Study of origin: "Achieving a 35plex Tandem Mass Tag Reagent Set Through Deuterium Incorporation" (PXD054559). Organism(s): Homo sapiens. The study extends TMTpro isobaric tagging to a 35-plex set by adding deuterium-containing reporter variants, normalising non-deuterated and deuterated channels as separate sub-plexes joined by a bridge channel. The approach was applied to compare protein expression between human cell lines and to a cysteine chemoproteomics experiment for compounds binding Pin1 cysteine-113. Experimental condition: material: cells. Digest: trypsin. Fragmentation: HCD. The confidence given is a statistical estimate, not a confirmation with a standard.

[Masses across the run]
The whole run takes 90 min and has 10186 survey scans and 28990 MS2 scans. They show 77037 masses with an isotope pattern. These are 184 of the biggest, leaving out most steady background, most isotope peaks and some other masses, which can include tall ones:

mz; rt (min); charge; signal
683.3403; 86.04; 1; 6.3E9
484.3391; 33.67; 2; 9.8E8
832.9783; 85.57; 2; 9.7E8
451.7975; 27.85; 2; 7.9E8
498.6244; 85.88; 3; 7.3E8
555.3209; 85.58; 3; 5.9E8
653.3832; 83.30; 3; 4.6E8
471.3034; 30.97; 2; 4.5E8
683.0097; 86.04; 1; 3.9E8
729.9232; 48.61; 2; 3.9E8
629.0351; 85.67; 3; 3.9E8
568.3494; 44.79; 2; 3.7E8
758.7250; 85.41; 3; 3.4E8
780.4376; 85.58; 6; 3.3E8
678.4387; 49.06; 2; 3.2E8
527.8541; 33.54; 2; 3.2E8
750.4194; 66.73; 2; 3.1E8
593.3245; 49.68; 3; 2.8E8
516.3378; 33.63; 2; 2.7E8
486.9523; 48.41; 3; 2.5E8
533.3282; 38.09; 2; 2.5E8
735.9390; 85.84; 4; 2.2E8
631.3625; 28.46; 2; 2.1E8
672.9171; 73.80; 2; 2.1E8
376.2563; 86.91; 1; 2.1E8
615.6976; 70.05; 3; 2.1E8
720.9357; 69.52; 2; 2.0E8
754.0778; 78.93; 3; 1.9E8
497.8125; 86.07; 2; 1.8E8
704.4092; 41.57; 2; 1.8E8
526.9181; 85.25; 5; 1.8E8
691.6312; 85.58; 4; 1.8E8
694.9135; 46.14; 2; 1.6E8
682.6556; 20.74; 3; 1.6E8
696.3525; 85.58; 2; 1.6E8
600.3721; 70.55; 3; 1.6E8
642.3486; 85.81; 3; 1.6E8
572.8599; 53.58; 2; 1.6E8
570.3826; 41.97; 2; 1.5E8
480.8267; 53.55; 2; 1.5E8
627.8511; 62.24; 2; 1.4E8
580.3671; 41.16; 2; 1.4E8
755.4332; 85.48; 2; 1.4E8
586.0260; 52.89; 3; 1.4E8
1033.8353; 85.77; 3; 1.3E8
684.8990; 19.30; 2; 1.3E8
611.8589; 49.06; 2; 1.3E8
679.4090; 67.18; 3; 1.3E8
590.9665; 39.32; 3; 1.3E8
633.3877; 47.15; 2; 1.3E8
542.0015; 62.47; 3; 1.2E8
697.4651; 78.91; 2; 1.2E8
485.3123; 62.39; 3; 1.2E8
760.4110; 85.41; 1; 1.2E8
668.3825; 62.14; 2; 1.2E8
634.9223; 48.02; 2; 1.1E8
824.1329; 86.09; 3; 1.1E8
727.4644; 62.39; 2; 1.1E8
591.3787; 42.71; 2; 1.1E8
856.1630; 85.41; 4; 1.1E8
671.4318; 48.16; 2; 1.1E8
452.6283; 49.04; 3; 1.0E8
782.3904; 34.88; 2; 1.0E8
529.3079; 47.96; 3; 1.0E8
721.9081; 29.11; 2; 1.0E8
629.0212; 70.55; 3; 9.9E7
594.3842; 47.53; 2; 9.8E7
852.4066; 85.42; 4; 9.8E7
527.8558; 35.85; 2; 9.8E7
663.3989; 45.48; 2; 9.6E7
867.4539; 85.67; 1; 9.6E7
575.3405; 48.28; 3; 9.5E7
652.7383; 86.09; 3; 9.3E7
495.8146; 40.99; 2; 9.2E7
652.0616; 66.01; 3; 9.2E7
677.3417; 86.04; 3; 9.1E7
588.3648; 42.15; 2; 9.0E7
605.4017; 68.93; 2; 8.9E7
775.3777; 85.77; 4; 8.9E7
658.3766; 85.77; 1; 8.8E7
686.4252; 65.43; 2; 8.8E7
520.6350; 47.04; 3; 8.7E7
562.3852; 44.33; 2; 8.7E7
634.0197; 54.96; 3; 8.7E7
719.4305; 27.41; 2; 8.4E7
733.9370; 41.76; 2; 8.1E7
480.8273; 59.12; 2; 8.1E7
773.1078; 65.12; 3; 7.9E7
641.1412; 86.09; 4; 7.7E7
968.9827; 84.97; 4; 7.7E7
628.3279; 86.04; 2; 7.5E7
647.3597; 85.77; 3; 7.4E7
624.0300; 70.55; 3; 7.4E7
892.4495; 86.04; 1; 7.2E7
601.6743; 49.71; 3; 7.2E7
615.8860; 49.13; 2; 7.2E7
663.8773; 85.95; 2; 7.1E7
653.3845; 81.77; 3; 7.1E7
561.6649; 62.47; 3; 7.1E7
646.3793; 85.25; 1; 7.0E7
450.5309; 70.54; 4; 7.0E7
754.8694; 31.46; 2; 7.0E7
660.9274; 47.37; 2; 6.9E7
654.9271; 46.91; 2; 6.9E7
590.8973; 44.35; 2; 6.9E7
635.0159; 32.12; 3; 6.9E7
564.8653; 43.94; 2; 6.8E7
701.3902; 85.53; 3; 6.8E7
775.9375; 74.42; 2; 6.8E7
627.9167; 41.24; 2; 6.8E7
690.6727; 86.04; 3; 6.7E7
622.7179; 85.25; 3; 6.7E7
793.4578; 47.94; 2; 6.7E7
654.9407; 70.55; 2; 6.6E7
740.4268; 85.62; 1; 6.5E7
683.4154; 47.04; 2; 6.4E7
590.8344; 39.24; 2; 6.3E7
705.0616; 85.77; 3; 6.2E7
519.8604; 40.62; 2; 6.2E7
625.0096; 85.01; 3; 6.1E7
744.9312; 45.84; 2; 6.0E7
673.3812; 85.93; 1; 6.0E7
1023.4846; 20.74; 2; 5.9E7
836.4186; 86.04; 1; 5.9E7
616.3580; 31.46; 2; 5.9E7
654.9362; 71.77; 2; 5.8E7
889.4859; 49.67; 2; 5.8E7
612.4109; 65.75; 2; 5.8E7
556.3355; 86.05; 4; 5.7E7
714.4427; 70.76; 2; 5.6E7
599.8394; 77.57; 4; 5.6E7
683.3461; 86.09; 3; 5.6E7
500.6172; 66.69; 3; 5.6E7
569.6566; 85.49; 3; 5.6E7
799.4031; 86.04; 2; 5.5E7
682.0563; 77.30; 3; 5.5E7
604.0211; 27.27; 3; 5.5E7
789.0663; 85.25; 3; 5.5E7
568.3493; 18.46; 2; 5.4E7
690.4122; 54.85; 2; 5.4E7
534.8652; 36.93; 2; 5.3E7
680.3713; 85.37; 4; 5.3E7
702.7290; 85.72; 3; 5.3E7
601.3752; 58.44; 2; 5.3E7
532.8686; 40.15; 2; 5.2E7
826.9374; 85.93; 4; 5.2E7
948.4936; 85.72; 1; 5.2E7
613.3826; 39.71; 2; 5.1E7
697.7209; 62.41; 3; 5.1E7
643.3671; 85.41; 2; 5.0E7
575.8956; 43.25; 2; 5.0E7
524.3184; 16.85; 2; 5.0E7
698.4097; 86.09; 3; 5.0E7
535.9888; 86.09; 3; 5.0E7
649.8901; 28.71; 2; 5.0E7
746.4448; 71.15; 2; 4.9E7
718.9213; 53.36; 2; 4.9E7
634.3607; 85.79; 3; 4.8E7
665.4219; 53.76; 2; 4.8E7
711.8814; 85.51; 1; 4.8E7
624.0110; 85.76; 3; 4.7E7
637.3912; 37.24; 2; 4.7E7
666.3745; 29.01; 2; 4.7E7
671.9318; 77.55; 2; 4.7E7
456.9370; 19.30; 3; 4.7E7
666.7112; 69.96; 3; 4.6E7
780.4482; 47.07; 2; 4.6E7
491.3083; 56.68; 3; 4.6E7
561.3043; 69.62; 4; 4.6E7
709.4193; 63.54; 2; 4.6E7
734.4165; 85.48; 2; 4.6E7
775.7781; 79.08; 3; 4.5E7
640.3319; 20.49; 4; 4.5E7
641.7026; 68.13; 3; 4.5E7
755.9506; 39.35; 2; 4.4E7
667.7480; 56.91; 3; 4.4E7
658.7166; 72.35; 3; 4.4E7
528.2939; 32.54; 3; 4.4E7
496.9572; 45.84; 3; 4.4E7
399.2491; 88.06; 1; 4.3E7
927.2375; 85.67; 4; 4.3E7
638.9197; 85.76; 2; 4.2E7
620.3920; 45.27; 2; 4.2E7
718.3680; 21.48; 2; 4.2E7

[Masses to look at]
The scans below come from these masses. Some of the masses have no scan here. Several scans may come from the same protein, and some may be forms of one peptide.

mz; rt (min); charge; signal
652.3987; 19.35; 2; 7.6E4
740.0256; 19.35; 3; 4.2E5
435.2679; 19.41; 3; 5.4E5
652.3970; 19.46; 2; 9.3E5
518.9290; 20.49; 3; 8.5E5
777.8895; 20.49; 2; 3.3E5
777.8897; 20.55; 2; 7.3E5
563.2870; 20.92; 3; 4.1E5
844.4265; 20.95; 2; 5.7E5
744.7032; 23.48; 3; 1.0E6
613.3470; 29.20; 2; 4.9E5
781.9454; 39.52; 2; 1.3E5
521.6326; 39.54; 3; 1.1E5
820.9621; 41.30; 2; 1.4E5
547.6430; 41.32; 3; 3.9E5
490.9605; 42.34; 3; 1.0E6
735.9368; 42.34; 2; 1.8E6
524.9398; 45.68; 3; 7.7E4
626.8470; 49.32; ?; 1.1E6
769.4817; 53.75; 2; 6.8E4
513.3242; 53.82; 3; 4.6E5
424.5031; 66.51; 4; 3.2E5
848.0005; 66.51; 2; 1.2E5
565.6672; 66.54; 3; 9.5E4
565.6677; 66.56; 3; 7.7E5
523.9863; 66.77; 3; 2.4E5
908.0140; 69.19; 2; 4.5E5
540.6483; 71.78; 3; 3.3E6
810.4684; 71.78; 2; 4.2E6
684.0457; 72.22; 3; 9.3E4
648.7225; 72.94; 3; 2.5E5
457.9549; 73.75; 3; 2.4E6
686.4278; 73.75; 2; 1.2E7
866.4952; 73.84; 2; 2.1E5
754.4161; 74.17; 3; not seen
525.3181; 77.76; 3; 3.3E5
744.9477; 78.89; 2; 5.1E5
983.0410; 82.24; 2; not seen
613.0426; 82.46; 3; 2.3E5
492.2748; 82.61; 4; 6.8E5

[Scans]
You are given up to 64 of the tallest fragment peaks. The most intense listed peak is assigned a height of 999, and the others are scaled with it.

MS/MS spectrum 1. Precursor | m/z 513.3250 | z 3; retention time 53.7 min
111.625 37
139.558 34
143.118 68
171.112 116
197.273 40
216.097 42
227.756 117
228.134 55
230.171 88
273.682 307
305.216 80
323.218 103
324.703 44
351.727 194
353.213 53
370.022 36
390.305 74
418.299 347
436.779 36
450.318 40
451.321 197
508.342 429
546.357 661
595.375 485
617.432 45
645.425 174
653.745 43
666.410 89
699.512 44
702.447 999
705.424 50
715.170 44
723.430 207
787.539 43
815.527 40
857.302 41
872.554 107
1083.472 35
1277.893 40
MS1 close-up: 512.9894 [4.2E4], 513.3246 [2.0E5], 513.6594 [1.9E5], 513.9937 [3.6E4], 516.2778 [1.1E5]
Fragment assignments: y1 (451.32), y2 (508.34), y3 (595.38), y4 (666.41), y5 (723.43), b1 (418.30), b2 (546.36), b3 (645.43), b4 (702.45), b5 (815.53), b6 (872.55), y4-H2O²⁺ (324.70), y5-H2O (705.42), y5-H2O²⁺ (353.21), a1 (390.31), a3 (617.43), a5 (787.54), GL-CO internal (143.12), GL internal (171.11), GAS internal (216.10), QV internal (228.13), whole tag (305.22)
Candidate: [+304.2071]-IQVGLGASGK[+304.2071], 0.99
Source protein: Cullin-7 (CUL7, Q14999)

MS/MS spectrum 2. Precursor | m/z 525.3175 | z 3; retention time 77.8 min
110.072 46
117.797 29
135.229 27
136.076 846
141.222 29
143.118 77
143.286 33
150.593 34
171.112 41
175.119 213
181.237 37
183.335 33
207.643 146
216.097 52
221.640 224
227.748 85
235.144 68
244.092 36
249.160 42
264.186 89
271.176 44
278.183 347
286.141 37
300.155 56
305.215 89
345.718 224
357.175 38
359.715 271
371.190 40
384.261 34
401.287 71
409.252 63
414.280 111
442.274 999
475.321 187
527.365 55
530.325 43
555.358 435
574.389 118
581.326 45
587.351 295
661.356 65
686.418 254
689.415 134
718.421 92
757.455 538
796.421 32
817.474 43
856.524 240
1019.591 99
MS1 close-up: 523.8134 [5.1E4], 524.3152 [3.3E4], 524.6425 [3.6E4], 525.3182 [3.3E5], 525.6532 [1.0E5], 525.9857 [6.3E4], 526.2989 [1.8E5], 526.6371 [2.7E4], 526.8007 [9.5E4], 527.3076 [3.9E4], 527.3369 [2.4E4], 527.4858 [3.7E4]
Fragment assignments: y1 (175.12), y3 (401.29), y4 (530.33), y5 (587.35), y6 (686.42), y7 (757.46), y8 (856.52), y9 (1019.59), b1 (442.27), b1²⁺ (221.64), b2 (555.36), b2²⁺ (278.18), b3 (718.42), b3²⁺ (359.72), b4²⁺ (409.25), y2-NH3 (271.18), y3-NH3 (384.26), a1 (414.28), a2 (527.37), VA-CO internal (143.12), VA internal (171.11), VGE internal (286.14), GEL internal (300.16), AVGE internal (357.18), imm. H (110.07), imm. Y (136.08), whole tag (305.22)
Candidate: [+304.2071]-HLYVAVGELLR, 0.99
Source protein: General transcription factor IIH subunit 1 (GTF2H1, P32780)

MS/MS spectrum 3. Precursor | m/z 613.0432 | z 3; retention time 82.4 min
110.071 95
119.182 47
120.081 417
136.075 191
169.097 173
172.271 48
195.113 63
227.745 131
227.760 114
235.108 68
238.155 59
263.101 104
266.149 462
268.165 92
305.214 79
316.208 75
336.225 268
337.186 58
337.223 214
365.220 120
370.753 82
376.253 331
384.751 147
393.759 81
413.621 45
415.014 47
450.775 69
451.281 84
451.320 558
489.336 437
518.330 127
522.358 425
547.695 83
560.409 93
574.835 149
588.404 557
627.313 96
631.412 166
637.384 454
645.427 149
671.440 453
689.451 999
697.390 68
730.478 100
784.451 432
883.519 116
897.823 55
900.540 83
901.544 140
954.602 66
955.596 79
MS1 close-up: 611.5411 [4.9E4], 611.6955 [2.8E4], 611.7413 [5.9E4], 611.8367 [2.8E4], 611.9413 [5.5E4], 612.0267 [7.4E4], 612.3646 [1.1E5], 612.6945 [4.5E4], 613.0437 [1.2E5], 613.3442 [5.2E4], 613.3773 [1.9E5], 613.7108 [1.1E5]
Fragment assignments: y1 (451.32), y2 (522.36), y3 (637.38), y4 (784.45), y5 (883.52), y8²⁺ (574.84), b1 (376.25), b2 (489.34), b3 (588.40), b4 (689.45), b7 (954.60), b4-H2O (671.44), a3 (560.41), PA internal (169.10), PP internal (195.11), FD-CO internal (235.11), FD internal (263.10), PPA internal (266.15), PAV internal (268.17), PPAV internal (365.22), PPAVFD internal (627.31), imm. F (120.08), whole tag (305.21)
Candidate: [+304.2071]-ALVTPPAVFDAK[+304.2071], 0.99
Source protein: Annexin A3 (ANXA3, P12429)

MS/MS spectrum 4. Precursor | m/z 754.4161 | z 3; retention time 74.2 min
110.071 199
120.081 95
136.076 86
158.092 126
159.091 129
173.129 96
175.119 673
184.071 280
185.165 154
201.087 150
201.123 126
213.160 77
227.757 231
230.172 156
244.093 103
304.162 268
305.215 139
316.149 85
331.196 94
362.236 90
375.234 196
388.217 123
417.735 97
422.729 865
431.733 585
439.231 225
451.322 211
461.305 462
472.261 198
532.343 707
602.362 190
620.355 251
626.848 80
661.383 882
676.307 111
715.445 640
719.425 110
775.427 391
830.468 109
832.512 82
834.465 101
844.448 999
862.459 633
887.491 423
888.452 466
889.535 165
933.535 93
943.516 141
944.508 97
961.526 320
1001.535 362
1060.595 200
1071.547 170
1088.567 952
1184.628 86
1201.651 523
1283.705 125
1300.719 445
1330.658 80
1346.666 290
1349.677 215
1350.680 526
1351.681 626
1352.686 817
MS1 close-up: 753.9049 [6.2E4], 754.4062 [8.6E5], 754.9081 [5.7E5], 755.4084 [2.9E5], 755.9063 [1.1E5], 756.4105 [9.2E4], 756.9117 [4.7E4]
Fragment assignments: y1 (175.12), y3 (375.23), y5 (602.36), y6 (715.45), y7 (830.47), y8 (887.49), y9 (1001.54), y10 (1088.57), y11 (1201.65), y12 (1300.72), b1 (362.24), b2 (461.31), b3 (532.34), b4 (661.38), b5 (775.43), b6 (862.46), b7 (961.53), b8 (1060.60), y1-NH3 (158.09), y10-NH3 (1071.55), y11-NH3 (1184.63), y12-NH3 (1283.71), b6-H2O (844.45), b7-H2O (943.52), b7-NH3 (944.51), a6 (834.47), a7 (933.54), IS-CO internal (173.13), VI-CO internal (185.17), AE internal (201.09), IS internal (201.12), VI internal (213.16), EN internal (244.09), whole tag (305.22)
Candidate: [+304.2071]-GVAENSVVISNGDINLSLR, 0.99
Source protein: Coilin (COIL, P38432)

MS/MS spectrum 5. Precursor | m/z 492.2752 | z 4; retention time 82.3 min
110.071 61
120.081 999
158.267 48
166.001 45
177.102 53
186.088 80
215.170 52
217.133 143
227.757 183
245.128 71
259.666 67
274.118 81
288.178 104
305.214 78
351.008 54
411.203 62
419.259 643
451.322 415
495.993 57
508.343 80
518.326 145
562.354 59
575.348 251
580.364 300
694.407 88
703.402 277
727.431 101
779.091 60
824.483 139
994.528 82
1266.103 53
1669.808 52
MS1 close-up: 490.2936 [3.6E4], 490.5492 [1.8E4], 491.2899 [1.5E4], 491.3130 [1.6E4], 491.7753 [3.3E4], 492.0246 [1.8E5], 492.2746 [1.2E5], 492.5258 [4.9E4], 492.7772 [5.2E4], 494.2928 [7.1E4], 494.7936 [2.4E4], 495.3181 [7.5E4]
Fragment assignments: y1 (451.32), y2 (580.36), y3 (727.43), y4 (824.48), b1 (419.26), b2 (518.33), b3 (575.35), b4 (703.40), b7 (994.53), y2-H2O (562.35), GQ internal (186.09), FP-CO internal (217.13), FP internal (245.13), imm. F (120.08), whole tag (305.21)
Candidate: [+304.2071]-NVGQFSGFPFEK[+304.2071] as its M+1 isotope, 0.99
Source protein: Protein DEK (DEK, P35659)

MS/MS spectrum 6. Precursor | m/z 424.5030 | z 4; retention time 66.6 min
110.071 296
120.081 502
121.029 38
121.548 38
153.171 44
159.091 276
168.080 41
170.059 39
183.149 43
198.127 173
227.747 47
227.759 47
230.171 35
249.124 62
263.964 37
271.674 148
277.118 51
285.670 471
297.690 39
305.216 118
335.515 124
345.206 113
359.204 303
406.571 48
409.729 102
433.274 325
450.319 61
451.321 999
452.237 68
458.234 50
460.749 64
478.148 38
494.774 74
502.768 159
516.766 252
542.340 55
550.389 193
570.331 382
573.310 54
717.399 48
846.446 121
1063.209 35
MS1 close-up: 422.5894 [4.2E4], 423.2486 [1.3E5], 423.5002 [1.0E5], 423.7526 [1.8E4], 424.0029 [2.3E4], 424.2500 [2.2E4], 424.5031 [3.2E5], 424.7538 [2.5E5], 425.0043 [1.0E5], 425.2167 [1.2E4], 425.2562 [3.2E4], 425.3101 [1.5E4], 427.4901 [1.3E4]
Fragment assignments: y1 (451.32), y2 (550.39), b1 (433.27), b2 (570.33), b2²⁺ (285.67), b3 (717.40), b3²⁺ (359.20), b4 (846.45), b5²⁺ (516.77), b6²⁺ (573.31), a2 (542.34), FE-CO internal (249.12), FE internal (277.12), imm. H (110.07), imm. F (120.08), imm. W (159.09), whole tag (305.22)
Candidate: [+304.2071]-QHFEWLVK[+304.2071], 0.99
Source protein: Prolyl endopeptidase (PREP, P48147)

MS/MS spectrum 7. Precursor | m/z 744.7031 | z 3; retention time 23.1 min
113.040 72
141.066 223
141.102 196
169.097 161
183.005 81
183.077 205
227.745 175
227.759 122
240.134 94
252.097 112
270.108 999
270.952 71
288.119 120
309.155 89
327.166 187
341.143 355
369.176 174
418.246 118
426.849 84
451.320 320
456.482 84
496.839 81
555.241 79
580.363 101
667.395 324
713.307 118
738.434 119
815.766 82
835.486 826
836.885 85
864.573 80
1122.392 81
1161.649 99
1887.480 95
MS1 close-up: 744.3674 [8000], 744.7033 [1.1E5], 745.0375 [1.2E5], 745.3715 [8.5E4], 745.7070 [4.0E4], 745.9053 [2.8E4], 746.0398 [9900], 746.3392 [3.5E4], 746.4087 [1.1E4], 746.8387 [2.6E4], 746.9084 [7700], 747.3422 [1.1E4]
Fragment assignments: y1 (451.32), y2 (580.36), y3 (667.40), y4 (738.43), y5 (835.49), y5²⁺ (418.25), y8 (1161.65), b3 (288.12), b2-H2O (183.08), b3-H2O (270.11), b4-H2O (341.14), AP-CO internal (141.10), AP internal (169.10), APA internal (240.13), PTQ-H2O internal (309.16), PTQ internal (327.17), PAAE internal (369.18), PAAEGE internal (555.24)
Candidate: [+42.0106]-SASAPAAEGEGTPTQPASEK[+304.2071], 0.90
Source protein: Protein DEK (DEK, P35659)

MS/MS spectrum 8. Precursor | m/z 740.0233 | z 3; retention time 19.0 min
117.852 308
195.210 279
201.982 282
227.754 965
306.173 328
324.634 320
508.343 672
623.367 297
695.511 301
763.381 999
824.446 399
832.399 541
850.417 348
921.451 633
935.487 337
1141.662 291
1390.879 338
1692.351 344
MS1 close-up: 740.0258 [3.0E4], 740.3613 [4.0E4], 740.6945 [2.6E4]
Fragment assignments: y2 (508.34), y3 (623.37), y5 (824.45), b4 (763.38), b5 (850.42), b6 (921.45), b5-H2O (832.40)
Candidate: [+304.2071]-VDEDSAEDTQSNDGK[+304.2071], 0.90
Source protein: STE20-like serine/threonine-protein kinase (SLK, Q9H2G2)

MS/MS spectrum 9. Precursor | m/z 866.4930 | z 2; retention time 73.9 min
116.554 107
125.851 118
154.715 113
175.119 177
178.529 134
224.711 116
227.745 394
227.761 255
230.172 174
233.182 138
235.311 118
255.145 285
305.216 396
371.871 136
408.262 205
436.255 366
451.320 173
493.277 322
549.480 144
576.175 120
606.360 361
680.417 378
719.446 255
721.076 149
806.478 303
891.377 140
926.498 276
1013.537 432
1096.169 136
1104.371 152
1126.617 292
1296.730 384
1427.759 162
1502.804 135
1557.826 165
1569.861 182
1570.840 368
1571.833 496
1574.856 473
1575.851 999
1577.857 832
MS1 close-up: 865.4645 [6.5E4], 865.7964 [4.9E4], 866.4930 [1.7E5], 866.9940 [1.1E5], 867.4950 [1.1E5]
Fragment assignments: y1 (175.12), y10 (926.50), y11 (1013.54), y12 (1126.62), y14 (1296.73), b1 (436.26), b2 (493.28), b3 (606.36), b4 (719.45), b5 (806.48), y2-NH3 (255.15), a1 (408.26), whole tag (305.22)
Candidate: [+304.2071]-MGLLSPSGIGGVSPR, 0.90
Source protein: Protein Smaug homolog 2 (SAMD4B, Q5PRF9)

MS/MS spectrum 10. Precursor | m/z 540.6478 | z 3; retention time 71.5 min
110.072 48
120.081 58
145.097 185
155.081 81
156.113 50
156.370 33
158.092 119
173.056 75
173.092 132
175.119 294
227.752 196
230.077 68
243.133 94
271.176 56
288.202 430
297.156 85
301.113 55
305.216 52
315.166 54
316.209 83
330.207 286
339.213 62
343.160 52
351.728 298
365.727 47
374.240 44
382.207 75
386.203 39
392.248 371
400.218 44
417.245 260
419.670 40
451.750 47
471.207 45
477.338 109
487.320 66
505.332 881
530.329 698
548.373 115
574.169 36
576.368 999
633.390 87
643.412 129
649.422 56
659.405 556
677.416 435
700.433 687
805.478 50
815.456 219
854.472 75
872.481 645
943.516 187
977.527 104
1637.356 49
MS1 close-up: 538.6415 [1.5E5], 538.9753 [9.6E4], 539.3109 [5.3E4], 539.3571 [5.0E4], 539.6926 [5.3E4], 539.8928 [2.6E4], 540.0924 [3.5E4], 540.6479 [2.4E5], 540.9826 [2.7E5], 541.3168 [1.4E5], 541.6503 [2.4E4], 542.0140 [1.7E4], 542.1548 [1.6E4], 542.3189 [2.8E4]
Fragment assignments: y1 (175.12), y2 (288.20), y3 (417.25), y4 (530.33), y5 (643.41), y6 (700.43), y7 (815.46), y8 (872.48), y9 (943.52), b1 (392.25), b2 (505.33), b3 (576.37), b4 (677.42), b6 (805.48), b8 (977.53), y1-NH3 (158.09), y2-NH3 (271.18), y3-NH3 (400.22), y8-H2O (854.47), b2-H2O (487.32), b4-H2O (659.41), a2 (477.34), a3 (548.37), a4 (649.42), AT-CO internal (145.10), AT-H2O internal (155.08), GD internal (173.06), AT internal (173.09), GDG internal (230.08), IE internal (243.13), AGDG internal (301.11), GDGL internal (343.16), whole tag (305.22)
Candidate: [+304.2071]-SLATAGDGLIELR, 0.99
Source protein: Prohibitin 1 (PHB1, P35232)

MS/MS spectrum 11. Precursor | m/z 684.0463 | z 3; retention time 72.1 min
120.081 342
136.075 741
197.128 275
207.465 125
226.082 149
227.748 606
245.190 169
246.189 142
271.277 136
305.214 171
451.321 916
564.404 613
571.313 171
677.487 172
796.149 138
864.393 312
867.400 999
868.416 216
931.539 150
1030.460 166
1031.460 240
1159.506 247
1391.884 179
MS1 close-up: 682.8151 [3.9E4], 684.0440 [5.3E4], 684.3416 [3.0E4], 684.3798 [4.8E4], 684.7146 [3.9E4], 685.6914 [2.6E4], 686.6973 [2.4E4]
Fragment assignments: y1 (451.32), y2 (564.40), y3 (677.49), b6 (867.40), b7 (1030.46), b8 (1159.51), imm. Y (136.08), whole tag (305.21)
Candidate: [+304.2071]-SDTSGDYEITLLK[+304.2071], 0.99
Source protein: Annexin A3 (ANXA3, P12429)

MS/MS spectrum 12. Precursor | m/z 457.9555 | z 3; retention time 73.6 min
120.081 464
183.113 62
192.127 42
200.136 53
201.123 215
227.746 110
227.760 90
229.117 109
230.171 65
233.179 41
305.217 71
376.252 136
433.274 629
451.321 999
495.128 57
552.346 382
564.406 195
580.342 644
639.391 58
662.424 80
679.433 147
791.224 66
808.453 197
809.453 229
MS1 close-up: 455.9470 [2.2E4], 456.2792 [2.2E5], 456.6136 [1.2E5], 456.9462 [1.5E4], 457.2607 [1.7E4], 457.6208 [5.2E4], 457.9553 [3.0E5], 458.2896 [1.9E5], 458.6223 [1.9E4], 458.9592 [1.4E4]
Fragment assignments: y1 (451.32), y2 (564.41), y3 (679.43), b1 (376.25), b2 (433.27), b3 (580.34), b5 (808.45), a3 (552.35), LD-CO internal (201.12), LD internal (229.12), imm. F (120.08), whole tag (305.22)
Candidate: [+304.2071]-AGFLDLK[+304.2071], 0.99
Source protein: Talin-1 (TLN1, Q9Y490)

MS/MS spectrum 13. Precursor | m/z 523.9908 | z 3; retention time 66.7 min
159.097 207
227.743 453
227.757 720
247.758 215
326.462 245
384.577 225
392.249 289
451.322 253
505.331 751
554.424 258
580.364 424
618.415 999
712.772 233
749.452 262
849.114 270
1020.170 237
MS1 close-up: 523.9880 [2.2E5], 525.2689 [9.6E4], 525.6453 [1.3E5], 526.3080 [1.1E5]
Fragment assignments: y1 (451.32), y2 (580.36), b1 (392.25), b2 (505.33), b3 (618.42), b4 (749.45)
Candidate: [+304.2071]-SIIMLQEK[+304.2071], 0.99
Source protein: Rap guanine nucleotide exchange factor 1 (RAPGEF1, Q13905)

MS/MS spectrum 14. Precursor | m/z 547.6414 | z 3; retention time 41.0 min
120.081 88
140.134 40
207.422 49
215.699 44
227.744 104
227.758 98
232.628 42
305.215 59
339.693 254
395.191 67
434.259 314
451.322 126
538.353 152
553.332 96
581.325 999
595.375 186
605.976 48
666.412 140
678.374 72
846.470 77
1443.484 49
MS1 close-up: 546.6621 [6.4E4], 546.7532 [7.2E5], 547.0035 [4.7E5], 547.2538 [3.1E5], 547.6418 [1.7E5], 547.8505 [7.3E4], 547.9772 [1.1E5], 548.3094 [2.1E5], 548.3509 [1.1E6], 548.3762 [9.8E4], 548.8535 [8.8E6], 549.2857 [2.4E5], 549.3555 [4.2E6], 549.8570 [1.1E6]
Fragment assignments: y1 (451.32), y2 (538.35), y3 (595.38), y4 (666.41), b1 (434.26), b2 (581.33), b3 (678.37), b5 (846.47), a2 (553.33), PPAE internal (395.19), imm. F (120.08), whole tag (305.22)
Candidate: [+304.2071]-EFPPAEAGSK[+304.2071], 0.99
Source protein: Double-stranded RNA-specific adenosine deaminase (ADAR, P55265)

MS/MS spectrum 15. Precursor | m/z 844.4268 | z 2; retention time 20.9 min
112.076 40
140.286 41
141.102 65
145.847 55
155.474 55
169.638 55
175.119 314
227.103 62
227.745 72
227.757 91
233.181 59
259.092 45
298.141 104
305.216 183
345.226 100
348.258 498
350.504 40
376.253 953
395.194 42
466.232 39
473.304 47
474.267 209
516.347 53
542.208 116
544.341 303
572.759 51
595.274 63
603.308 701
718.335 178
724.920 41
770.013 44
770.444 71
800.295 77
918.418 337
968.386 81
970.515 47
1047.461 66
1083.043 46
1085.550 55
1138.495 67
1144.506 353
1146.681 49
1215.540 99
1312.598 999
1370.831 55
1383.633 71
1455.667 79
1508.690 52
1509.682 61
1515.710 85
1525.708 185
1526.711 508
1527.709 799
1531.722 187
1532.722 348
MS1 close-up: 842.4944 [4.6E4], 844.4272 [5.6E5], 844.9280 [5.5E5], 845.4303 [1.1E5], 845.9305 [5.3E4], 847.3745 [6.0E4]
Fragment assignments: y1 (175.12), y3 (345.23), y4 (474.27), y5 (603.31), y6 (718.34), y8 (918.42), y9 (1047.46), y10 (1144.51), y10²⁺ (572.76), y11 (1215.54), y12 (1312.60), b1 (376.25), b2 (473.30), b3 (544.34), b5 (770.44), b7 (970.52), b8 (1085.55), a1 (348.26), a3 (516.35), PE internal (227.10), EE internal (259.09), APE internal (298.14), PAPE internal (395.19), PAPEA internal (466.23), PEAED internal (542.21), PAPEAE internal (595.27), whole tag (305.22)
Candidate: [+304.2071]-APAPEAEDEEVAR, 0.99
Source protein: Retinol dehydrogenase 13 (RDH13, Q8NBN7)

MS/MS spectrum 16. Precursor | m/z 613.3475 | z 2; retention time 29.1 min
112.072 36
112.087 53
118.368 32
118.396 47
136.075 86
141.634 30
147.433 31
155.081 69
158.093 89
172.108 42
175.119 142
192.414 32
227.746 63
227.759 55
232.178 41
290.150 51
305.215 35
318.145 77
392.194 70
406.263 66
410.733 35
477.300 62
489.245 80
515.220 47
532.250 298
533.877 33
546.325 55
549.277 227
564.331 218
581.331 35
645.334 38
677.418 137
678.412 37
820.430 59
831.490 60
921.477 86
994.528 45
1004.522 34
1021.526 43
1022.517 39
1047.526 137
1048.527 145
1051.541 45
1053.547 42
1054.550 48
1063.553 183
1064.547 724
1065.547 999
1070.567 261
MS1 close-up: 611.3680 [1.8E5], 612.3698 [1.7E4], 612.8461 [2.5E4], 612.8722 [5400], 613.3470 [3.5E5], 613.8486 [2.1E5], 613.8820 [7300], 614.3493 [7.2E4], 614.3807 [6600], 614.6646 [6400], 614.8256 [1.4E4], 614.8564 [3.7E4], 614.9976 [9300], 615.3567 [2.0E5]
Fragment assignments: y1 (175.12), y5 (549.28), y8 (820.43), b1 (406.26), b2 (477.30), b3 (564.33), b4 (677.42), b6 (831.49), y1-NH3 (158.09), y5-NH3 (532.25), y6-NH3 (645.33), b3-H2O (546.33), PGY internal (318.15), imm. R-NH3 (112.09), imm. Y (136.08), whole tag (305.22)
Candidate: [+304.2071]-TASLPGYGR, 0.99
Source protein: Actin-binding LIM protein 1 (ABLIM1, O14639)

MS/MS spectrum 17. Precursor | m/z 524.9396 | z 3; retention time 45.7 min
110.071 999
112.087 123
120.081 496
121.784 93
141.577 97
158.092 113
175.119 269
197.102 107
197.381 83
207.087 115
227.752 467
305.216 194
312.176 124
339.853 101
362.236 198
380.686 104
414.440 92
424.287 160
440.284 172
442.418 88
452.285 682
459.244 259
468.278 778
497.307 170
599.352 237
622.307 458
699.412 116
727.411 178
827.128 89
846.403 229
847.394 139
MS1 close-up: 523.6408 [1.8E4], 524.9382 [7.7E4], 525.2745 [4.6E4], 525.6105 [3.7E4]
Fragment assignments: y1 (175.12), y2 (312.18), y3 (459.24), y4 (622.31), y6 (846.40), b1 (452.29), b2 (599.35), b3 (727.41), y1-NH3 (158.09), a1 (424.29), a3 (699.41), imm. H (110.07), imm. R-NH3 (112.09), imm. F (120.08), whole tag (305.22)
Candidate: [+304.2071]-FFQSHYFHR, 0.99
Source protein: General transcription factor IIH subunit 1 (GTF2H1, P32780)

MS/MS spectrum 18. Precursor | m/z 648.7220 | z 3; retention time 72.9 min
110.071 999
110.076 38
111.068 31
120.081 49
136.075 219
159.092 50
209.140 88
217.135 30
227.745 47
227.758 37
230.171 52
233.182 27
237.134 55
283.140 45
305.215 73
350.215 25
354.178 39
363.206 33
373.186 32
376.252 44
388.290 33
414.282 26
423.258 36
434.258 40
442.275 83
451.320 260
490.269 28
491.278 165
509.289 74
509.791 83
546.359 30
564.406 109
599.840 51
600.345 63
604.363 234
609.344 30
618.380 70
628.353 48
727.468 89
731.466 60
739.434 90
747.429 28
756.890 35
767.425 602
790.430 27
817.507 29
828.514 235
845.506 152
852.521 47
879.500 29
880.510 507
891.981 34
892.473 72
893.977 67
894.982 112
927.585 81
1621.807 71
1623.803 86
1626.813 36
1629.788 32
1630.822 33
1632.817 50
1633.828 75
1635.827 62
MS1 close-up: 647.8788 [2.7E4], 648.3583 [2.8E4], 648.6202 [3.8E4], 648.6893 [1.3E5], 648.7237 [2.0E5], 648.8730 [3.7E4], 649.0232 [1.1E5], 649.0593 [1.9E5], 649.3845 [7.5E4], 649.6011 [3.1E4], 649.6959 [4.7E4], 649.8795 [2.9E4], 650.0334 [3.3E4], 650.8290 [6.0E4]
Fragment assignments: y1 (451.32), y2 (564.41), y3 (727.47), y4 (828.51), y5 (927.59), b1 (376.25), b2 (491.28), b3 (604.36), b4 (767.43), b5 (880.51), b6²⁺ (509.29), b8²⁺ (609.34), b8-H2O²⁺ (600.35), a4 (739.43), a5 (852.52), HV-CO internal (209.14), HV internal (237.13), imm. H (110.07), imm. Y (136.08), whole tag (305.22), b6²⁺ isotope (509.79)
Candidate: [+304.2071]-ADLYIHVTYIK[+304.2071], 0.99
Source protein: Golgi-resident adenosine 3',5'-bisphosphate 3'-phosphatase (BPNT2, Q9NX62)

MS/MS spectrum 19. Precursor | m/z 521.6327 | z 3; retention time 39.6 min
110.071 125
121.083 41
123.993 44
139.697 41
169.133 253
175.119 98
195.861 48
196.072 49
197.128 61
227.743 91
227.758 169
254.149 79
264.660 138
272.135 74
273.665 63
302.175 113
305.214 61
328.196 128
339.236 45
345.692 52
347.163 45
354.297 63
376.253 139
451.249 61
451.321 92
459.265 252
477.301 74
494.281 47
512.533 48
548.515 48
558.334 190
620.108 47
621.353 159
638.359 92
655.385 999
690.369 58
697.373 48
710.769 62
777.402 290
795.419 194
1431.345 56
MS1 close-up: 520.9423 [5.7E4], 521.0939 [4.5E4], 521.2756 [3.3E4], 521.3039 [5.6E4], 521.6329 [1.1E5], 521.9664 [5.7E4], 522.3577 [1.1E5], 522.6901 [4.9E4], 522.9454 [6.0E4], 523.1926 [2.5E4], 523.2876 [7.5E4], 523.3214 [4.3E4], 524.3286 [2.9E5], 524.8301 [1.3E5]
Fragment assignments: y1 (175.12), y4 (459.27), y5 (558.33), y6 (655.39), y6²⁺ (328.20), b1 (376.25), b2 (477.30), b4 (621.35), b6 (795.42), y2-NH3 (272.14), y6-NH3 (638.36), b5-H2O (690.37), b6-H2O (777.40), PV-CO internal (169.13), PV internal (197.13), PVG internal (254.15), whole tag (305.21)
Candidate: [+304.2071]-ATSGSSLPVGINR, 0.99
Source protein: Rap guanine nucleotide exchange factor 1 (RAPGEF1, Q13905)

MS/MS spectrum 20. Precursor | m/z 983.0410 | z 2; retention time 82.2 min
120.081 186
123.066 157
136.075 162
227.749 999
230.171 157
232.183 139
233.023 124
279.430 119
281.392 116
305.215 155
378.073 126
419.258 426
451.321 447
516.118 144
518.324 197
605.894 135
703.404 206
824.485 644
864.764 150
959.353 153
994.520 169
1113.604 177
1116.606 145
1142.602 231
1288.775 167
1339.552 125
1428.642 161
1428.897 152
Fragment assignments: y1 (451.32), y4 (824.49), b1 (419.26), b2 (518.32), b4 (703.40), b7 (994.52), imm. F (120.08), whole tag (305.22)
Candidate: [+304.2071]-NVGQFSGFPFEK[+304.2071], 0.99
Source protein: Protein DEK (DEK, P35659)

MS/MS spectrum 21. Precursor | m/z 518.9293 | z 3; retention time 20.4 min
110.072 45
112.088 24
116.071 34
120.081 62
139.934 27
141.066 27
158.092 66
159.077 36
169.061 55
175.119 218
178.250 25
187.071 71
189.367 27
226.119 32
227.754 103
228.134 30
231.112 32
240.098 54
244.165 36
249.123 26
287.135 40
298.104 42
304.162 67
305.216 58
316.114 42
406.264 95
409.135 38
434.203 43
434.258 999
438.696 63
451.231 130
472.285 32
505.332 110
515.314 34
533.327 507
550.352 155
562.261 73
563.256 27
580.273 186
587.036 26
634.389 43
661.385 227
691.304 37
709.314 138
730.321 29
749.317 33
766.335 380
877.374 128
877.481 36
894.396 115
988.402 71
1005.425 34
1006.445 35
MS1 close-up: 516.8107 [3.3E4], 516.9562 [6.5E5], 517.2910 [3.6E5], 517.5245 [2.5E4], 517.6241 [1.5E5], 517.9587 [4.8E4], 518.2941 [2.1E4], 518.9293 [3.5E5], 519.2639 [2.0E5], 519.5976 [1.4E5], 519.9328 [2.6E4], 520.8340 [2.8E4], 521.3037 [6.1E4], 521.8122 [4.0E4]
Fragment assignments: y1 (175.12), y2 (304.16), y3 (451.23), y3²⁺ (226.12), y4 (580.27), y5 (709.31), y6 (766.34), y7 (894.40), b1 (434.26), b2 (533.33), b3 (661.39), y1-NH3 (158.09), y2-NH3 (287.14), y3-NH3 (434.20), y4-H2O (562.26), y5-H2O (691.30), y6-NH3 (749.32), y7-NH3 (877.37), y7-H2O²⁺ (438.70), y8-NH3 (1005.43), b2-H2O (515.31), a1 (406.26), a2 (505.33), GE-CO internal (159.08), GE-H2O internal (169.06), GE internal (187.07), VQ internal (228.13), GEE-H2O internal (298.10), GEE internal (316.11), imm. R-NH3 (112.09), imm. F (120.08), whole tag (305.22)
Candidate: [+304.2071]-EVQQGEEFER, 0.99
Source protein: Adenylate kinase isoenzyme 1 (AK1, P00568)

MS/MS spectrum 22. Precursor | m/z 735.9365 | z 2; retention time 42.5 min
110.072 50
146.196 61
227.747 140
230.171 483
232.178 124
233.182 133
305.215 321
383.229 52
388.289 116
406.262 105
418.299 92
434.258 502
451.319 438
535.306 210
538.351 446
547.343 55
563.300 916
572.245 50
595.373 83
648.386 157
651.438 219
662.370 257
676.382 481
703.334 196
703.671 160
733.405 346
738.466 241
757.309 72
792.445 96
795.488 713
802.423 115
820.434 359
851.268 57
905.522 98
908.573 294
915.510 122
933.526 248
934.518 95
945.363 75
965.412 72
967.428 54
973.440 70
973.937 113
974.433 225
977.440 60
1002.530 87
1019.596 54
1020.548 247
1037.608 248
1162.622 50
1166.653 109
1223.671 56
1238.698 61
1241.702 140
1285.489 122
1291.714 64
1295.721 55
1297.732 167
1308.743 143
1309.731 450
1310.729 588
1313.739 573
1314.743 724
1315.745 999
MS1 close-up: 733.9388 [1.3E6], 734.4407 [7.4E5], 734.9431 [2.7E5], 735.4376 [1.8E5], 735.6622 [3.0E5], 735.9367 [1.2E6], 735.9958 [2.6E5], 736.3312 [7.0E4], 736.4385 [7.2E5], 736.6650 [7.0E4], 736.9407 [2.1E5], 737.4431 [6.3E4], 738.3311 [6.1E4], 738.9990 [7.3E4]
Fragment assignments: y1 (451.32), y2 (538.35), y3 (651.44), y4 (738.47), y5 (795.49), y6 (908.57), y7 (1037.61), b1 (434.26), b2 (563.30), b3 (676.38), b4 (733.41), b5 (820.43), b6 (933.53), b7 (1020.55), y7-H2O (1019.60), b5-H2O (802.42), b6-H2O (915.51), b7-H2O (1002.53), a1 (406.26), a2 (535.31), a3 (648.39), a5 (792.45), a6 (905.52), whole tag (305.22)
Candidate: [+304.2071]-EEIGSLSK[+304.2071], 0.99
Source protein: STE20-like serine/threonine-protein kinase (SLK, Q9H2G2)

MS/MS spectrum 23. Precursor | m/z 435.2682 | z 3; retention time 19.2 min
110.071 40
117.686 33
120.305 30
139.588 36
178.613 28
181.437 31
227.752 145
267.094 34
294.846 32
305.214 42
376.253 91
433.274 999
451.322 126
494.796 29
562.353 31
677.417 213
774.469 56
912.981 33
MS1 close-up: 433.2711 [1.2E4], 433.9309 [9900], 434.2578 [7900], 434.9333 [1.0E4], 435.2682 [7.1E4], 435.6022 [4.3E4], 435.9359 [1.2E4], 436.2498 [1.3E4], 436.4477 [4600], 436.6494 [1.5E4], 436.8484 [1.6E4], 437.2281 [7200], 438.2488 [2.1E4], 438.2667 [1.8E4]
Fragment assignments: y1 (451.32), y3 (677.42), y4 (774.47), b1 (376.25), b2 (433.27), y2-H2O (562.35), whole tag (305.21)
Candidate: [+304.2071]-AGPPPEK[+304.2071], 0.99
Source protein: Heterogeneous nuclear ribonucleoprotein U-like protein 1 (HNRNPUL1, Q9BUJ2)

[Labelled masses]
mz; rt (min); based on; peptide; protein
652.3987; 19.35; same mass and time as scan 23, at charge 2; [+304.2071]-AGPPPEK[+304.2071]; HNRNPUL1
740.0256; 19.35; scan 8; [+304.2071]-VDEDSAEDTQSNDGK[+304.2071]; SLK
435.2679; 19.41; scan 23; [+304.2071]-AGPPPEK[+304.2071]; HNRNPUL1
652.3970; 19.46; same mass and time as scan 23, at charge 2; [+304.2071]-AGPPPEK[+304.2071]; HNRNPUL1
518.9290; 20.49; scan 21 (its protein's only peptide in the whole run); [+304.2071]-EVQQGEEFER; AK1 (rests on one peptide)
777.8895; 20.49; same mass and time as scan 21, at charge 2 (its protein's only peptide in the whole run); [+304.2071]-EVQQGEEFER; AK1 (rests on one peptide)
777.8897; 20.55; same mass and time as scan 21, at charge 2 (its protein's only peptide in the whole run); [+304.2071]-EVQQGEEFER; AK1 (rests on one peptide)
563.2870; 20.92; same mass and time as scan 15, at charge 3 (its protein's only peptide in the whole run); [+304.2071]-APAPEAEDEEVAR; RDH13 (rests on one peptide)
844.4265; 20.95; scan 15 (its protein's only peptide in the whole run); [+304.2071]-APAPEAEDEEVAR; RDH13 (rests on one peptide)
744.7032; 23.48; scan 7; [+42.0106]-SASAPAAEGEGTPTQPASEK[+304.2071]; DEK
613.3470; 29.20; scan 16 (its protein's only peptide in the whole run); [+304.2071]-TASLPGYGR; ABLIM1 (rests on one peptide)
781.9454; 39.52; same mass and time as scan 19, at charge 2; [+304.2071]-ATSGSSLPVGINR; RAPGEF1
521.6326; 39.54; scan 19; [+304.2071]-ATSGSSLPVGINR; RAPGEF1
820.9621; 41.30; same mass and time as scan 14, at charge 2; [+304.2071]-EFPPAEAGSK[+304.2071]; ADAR
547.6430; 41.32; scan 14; [+304.2071]-EFPPAEAGSK[+304.2071]; ADAR
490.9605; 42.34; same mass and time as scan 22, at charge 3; [+304.2071]-EEIGSLSK[+304.2071]; SLK
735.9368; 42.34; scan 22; [+304.2071]-EEIGSLSK[+304.2071]; SLK
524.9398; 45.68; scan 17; [+304.2071]-FFQSHYFHR; GTF2H1
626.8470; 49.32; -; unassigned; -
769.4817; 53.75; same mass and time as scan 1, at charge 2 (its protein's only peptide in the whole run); [+304.2071]-IQVGLGASGK[+304.2071]; CUL7 (rests on one peptide)
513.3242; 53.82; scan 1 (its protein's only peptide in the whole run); [+304.2071]-IQVGLGASGK[+304.2071]; CUL7 (rests on one peptide)
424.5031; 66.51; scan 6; [+304.2071]-QHFEWLVK[+304.2071]; PREP
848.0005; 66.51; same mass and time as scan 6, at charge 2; [+304.2071]-QHFEWLVK[+304.2071]; PREP
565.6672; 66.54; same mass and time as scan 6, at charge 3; [+304.2071]-QHFEWLVK[+304.2071]; PREP
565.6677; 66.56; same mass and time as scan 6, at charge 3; [+304.2071]-QHFEWLVK[+304.2071]; PREP
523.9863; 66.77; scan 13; [+304.2071]-SIIMLQEK[+304.2071]; RAPGEF1
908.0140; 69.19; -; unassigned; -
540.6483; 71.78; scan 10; [+304.2071]-SLATAGDGLIELR; PHB1
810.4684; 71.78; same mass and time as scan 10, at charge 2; [+304.2071]-SLATAGDGLIELR; PHB1
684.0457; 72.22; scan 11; [+304.2071]-SDTSGDYEITLLK[+304.2071]; ANXA3
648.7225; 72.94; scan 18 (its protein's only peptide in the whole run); [+304.2071]-ADLYIHVTYIK[+304.2071]; BPNT2 (rests on one peptide)
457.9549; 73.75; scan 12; [+304.2071]-AGFLDLK[+304.2071]; TLN1
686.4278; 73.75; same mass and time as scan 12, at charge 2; [+304.2071]-AGFLDLK[+304.2071]; TLN1
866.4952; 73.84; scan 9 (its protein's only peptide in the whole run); [+304.2071]-MGLLSPSGIGGVSPR; SAMD4B (rests on one peptide)
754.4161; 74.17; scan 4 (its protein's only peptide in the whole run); [+304.2071]-GVAENSVVISNGDINLSLR; COIL (rests on one peptide)
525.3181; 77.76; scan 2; [+304.2071]-HLYVAVGELLR; GTF2H1
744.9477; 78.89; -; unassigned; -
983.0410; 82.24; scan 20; [+304.2071]-NVGQFSGFPFEK[+304.2071]; DEK
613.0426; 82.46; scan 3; [+304.2071]-ALVTPPAVFDAK[+304.2071]; ANXA3
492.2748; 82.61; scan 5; [+304.2071]-NVGQFSGFPFEK[+304.2071] as its M+1 isotope; DEK

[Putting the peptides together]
- Scans 2 and 17: 2 peptides of General transcription factor IIH subunit 1 (GTF2H1, P32780). These scans cover residues 224-232 and 463-473 of its 548 residues.
- Scans 3 and 11: 2 peptides of Annexin A3 (ANXA3, P12429). These scans cover residues 86-97 and 305-317 of its 323 residues.
- Scans 5, 7 and 20: 2 peptides of Protein DEK (DEK, P35659). These scans cover residues 2-21 and 126-137 of its 375 residues.
- Scans 8 and 22: 2 peptides of STE20-like serine/threonine-protein kinase (SLK, Q9H2G2). These scans cover residues 561-575 and 724-731 of its 1235 residues.
- Scans 13 and 19: 2 peptides of Rap guanine nucleotide exchange factor 1 (RAPGEF1, Q13905). These scans cover residues 309-321 and 895-902 of its 1077 residues.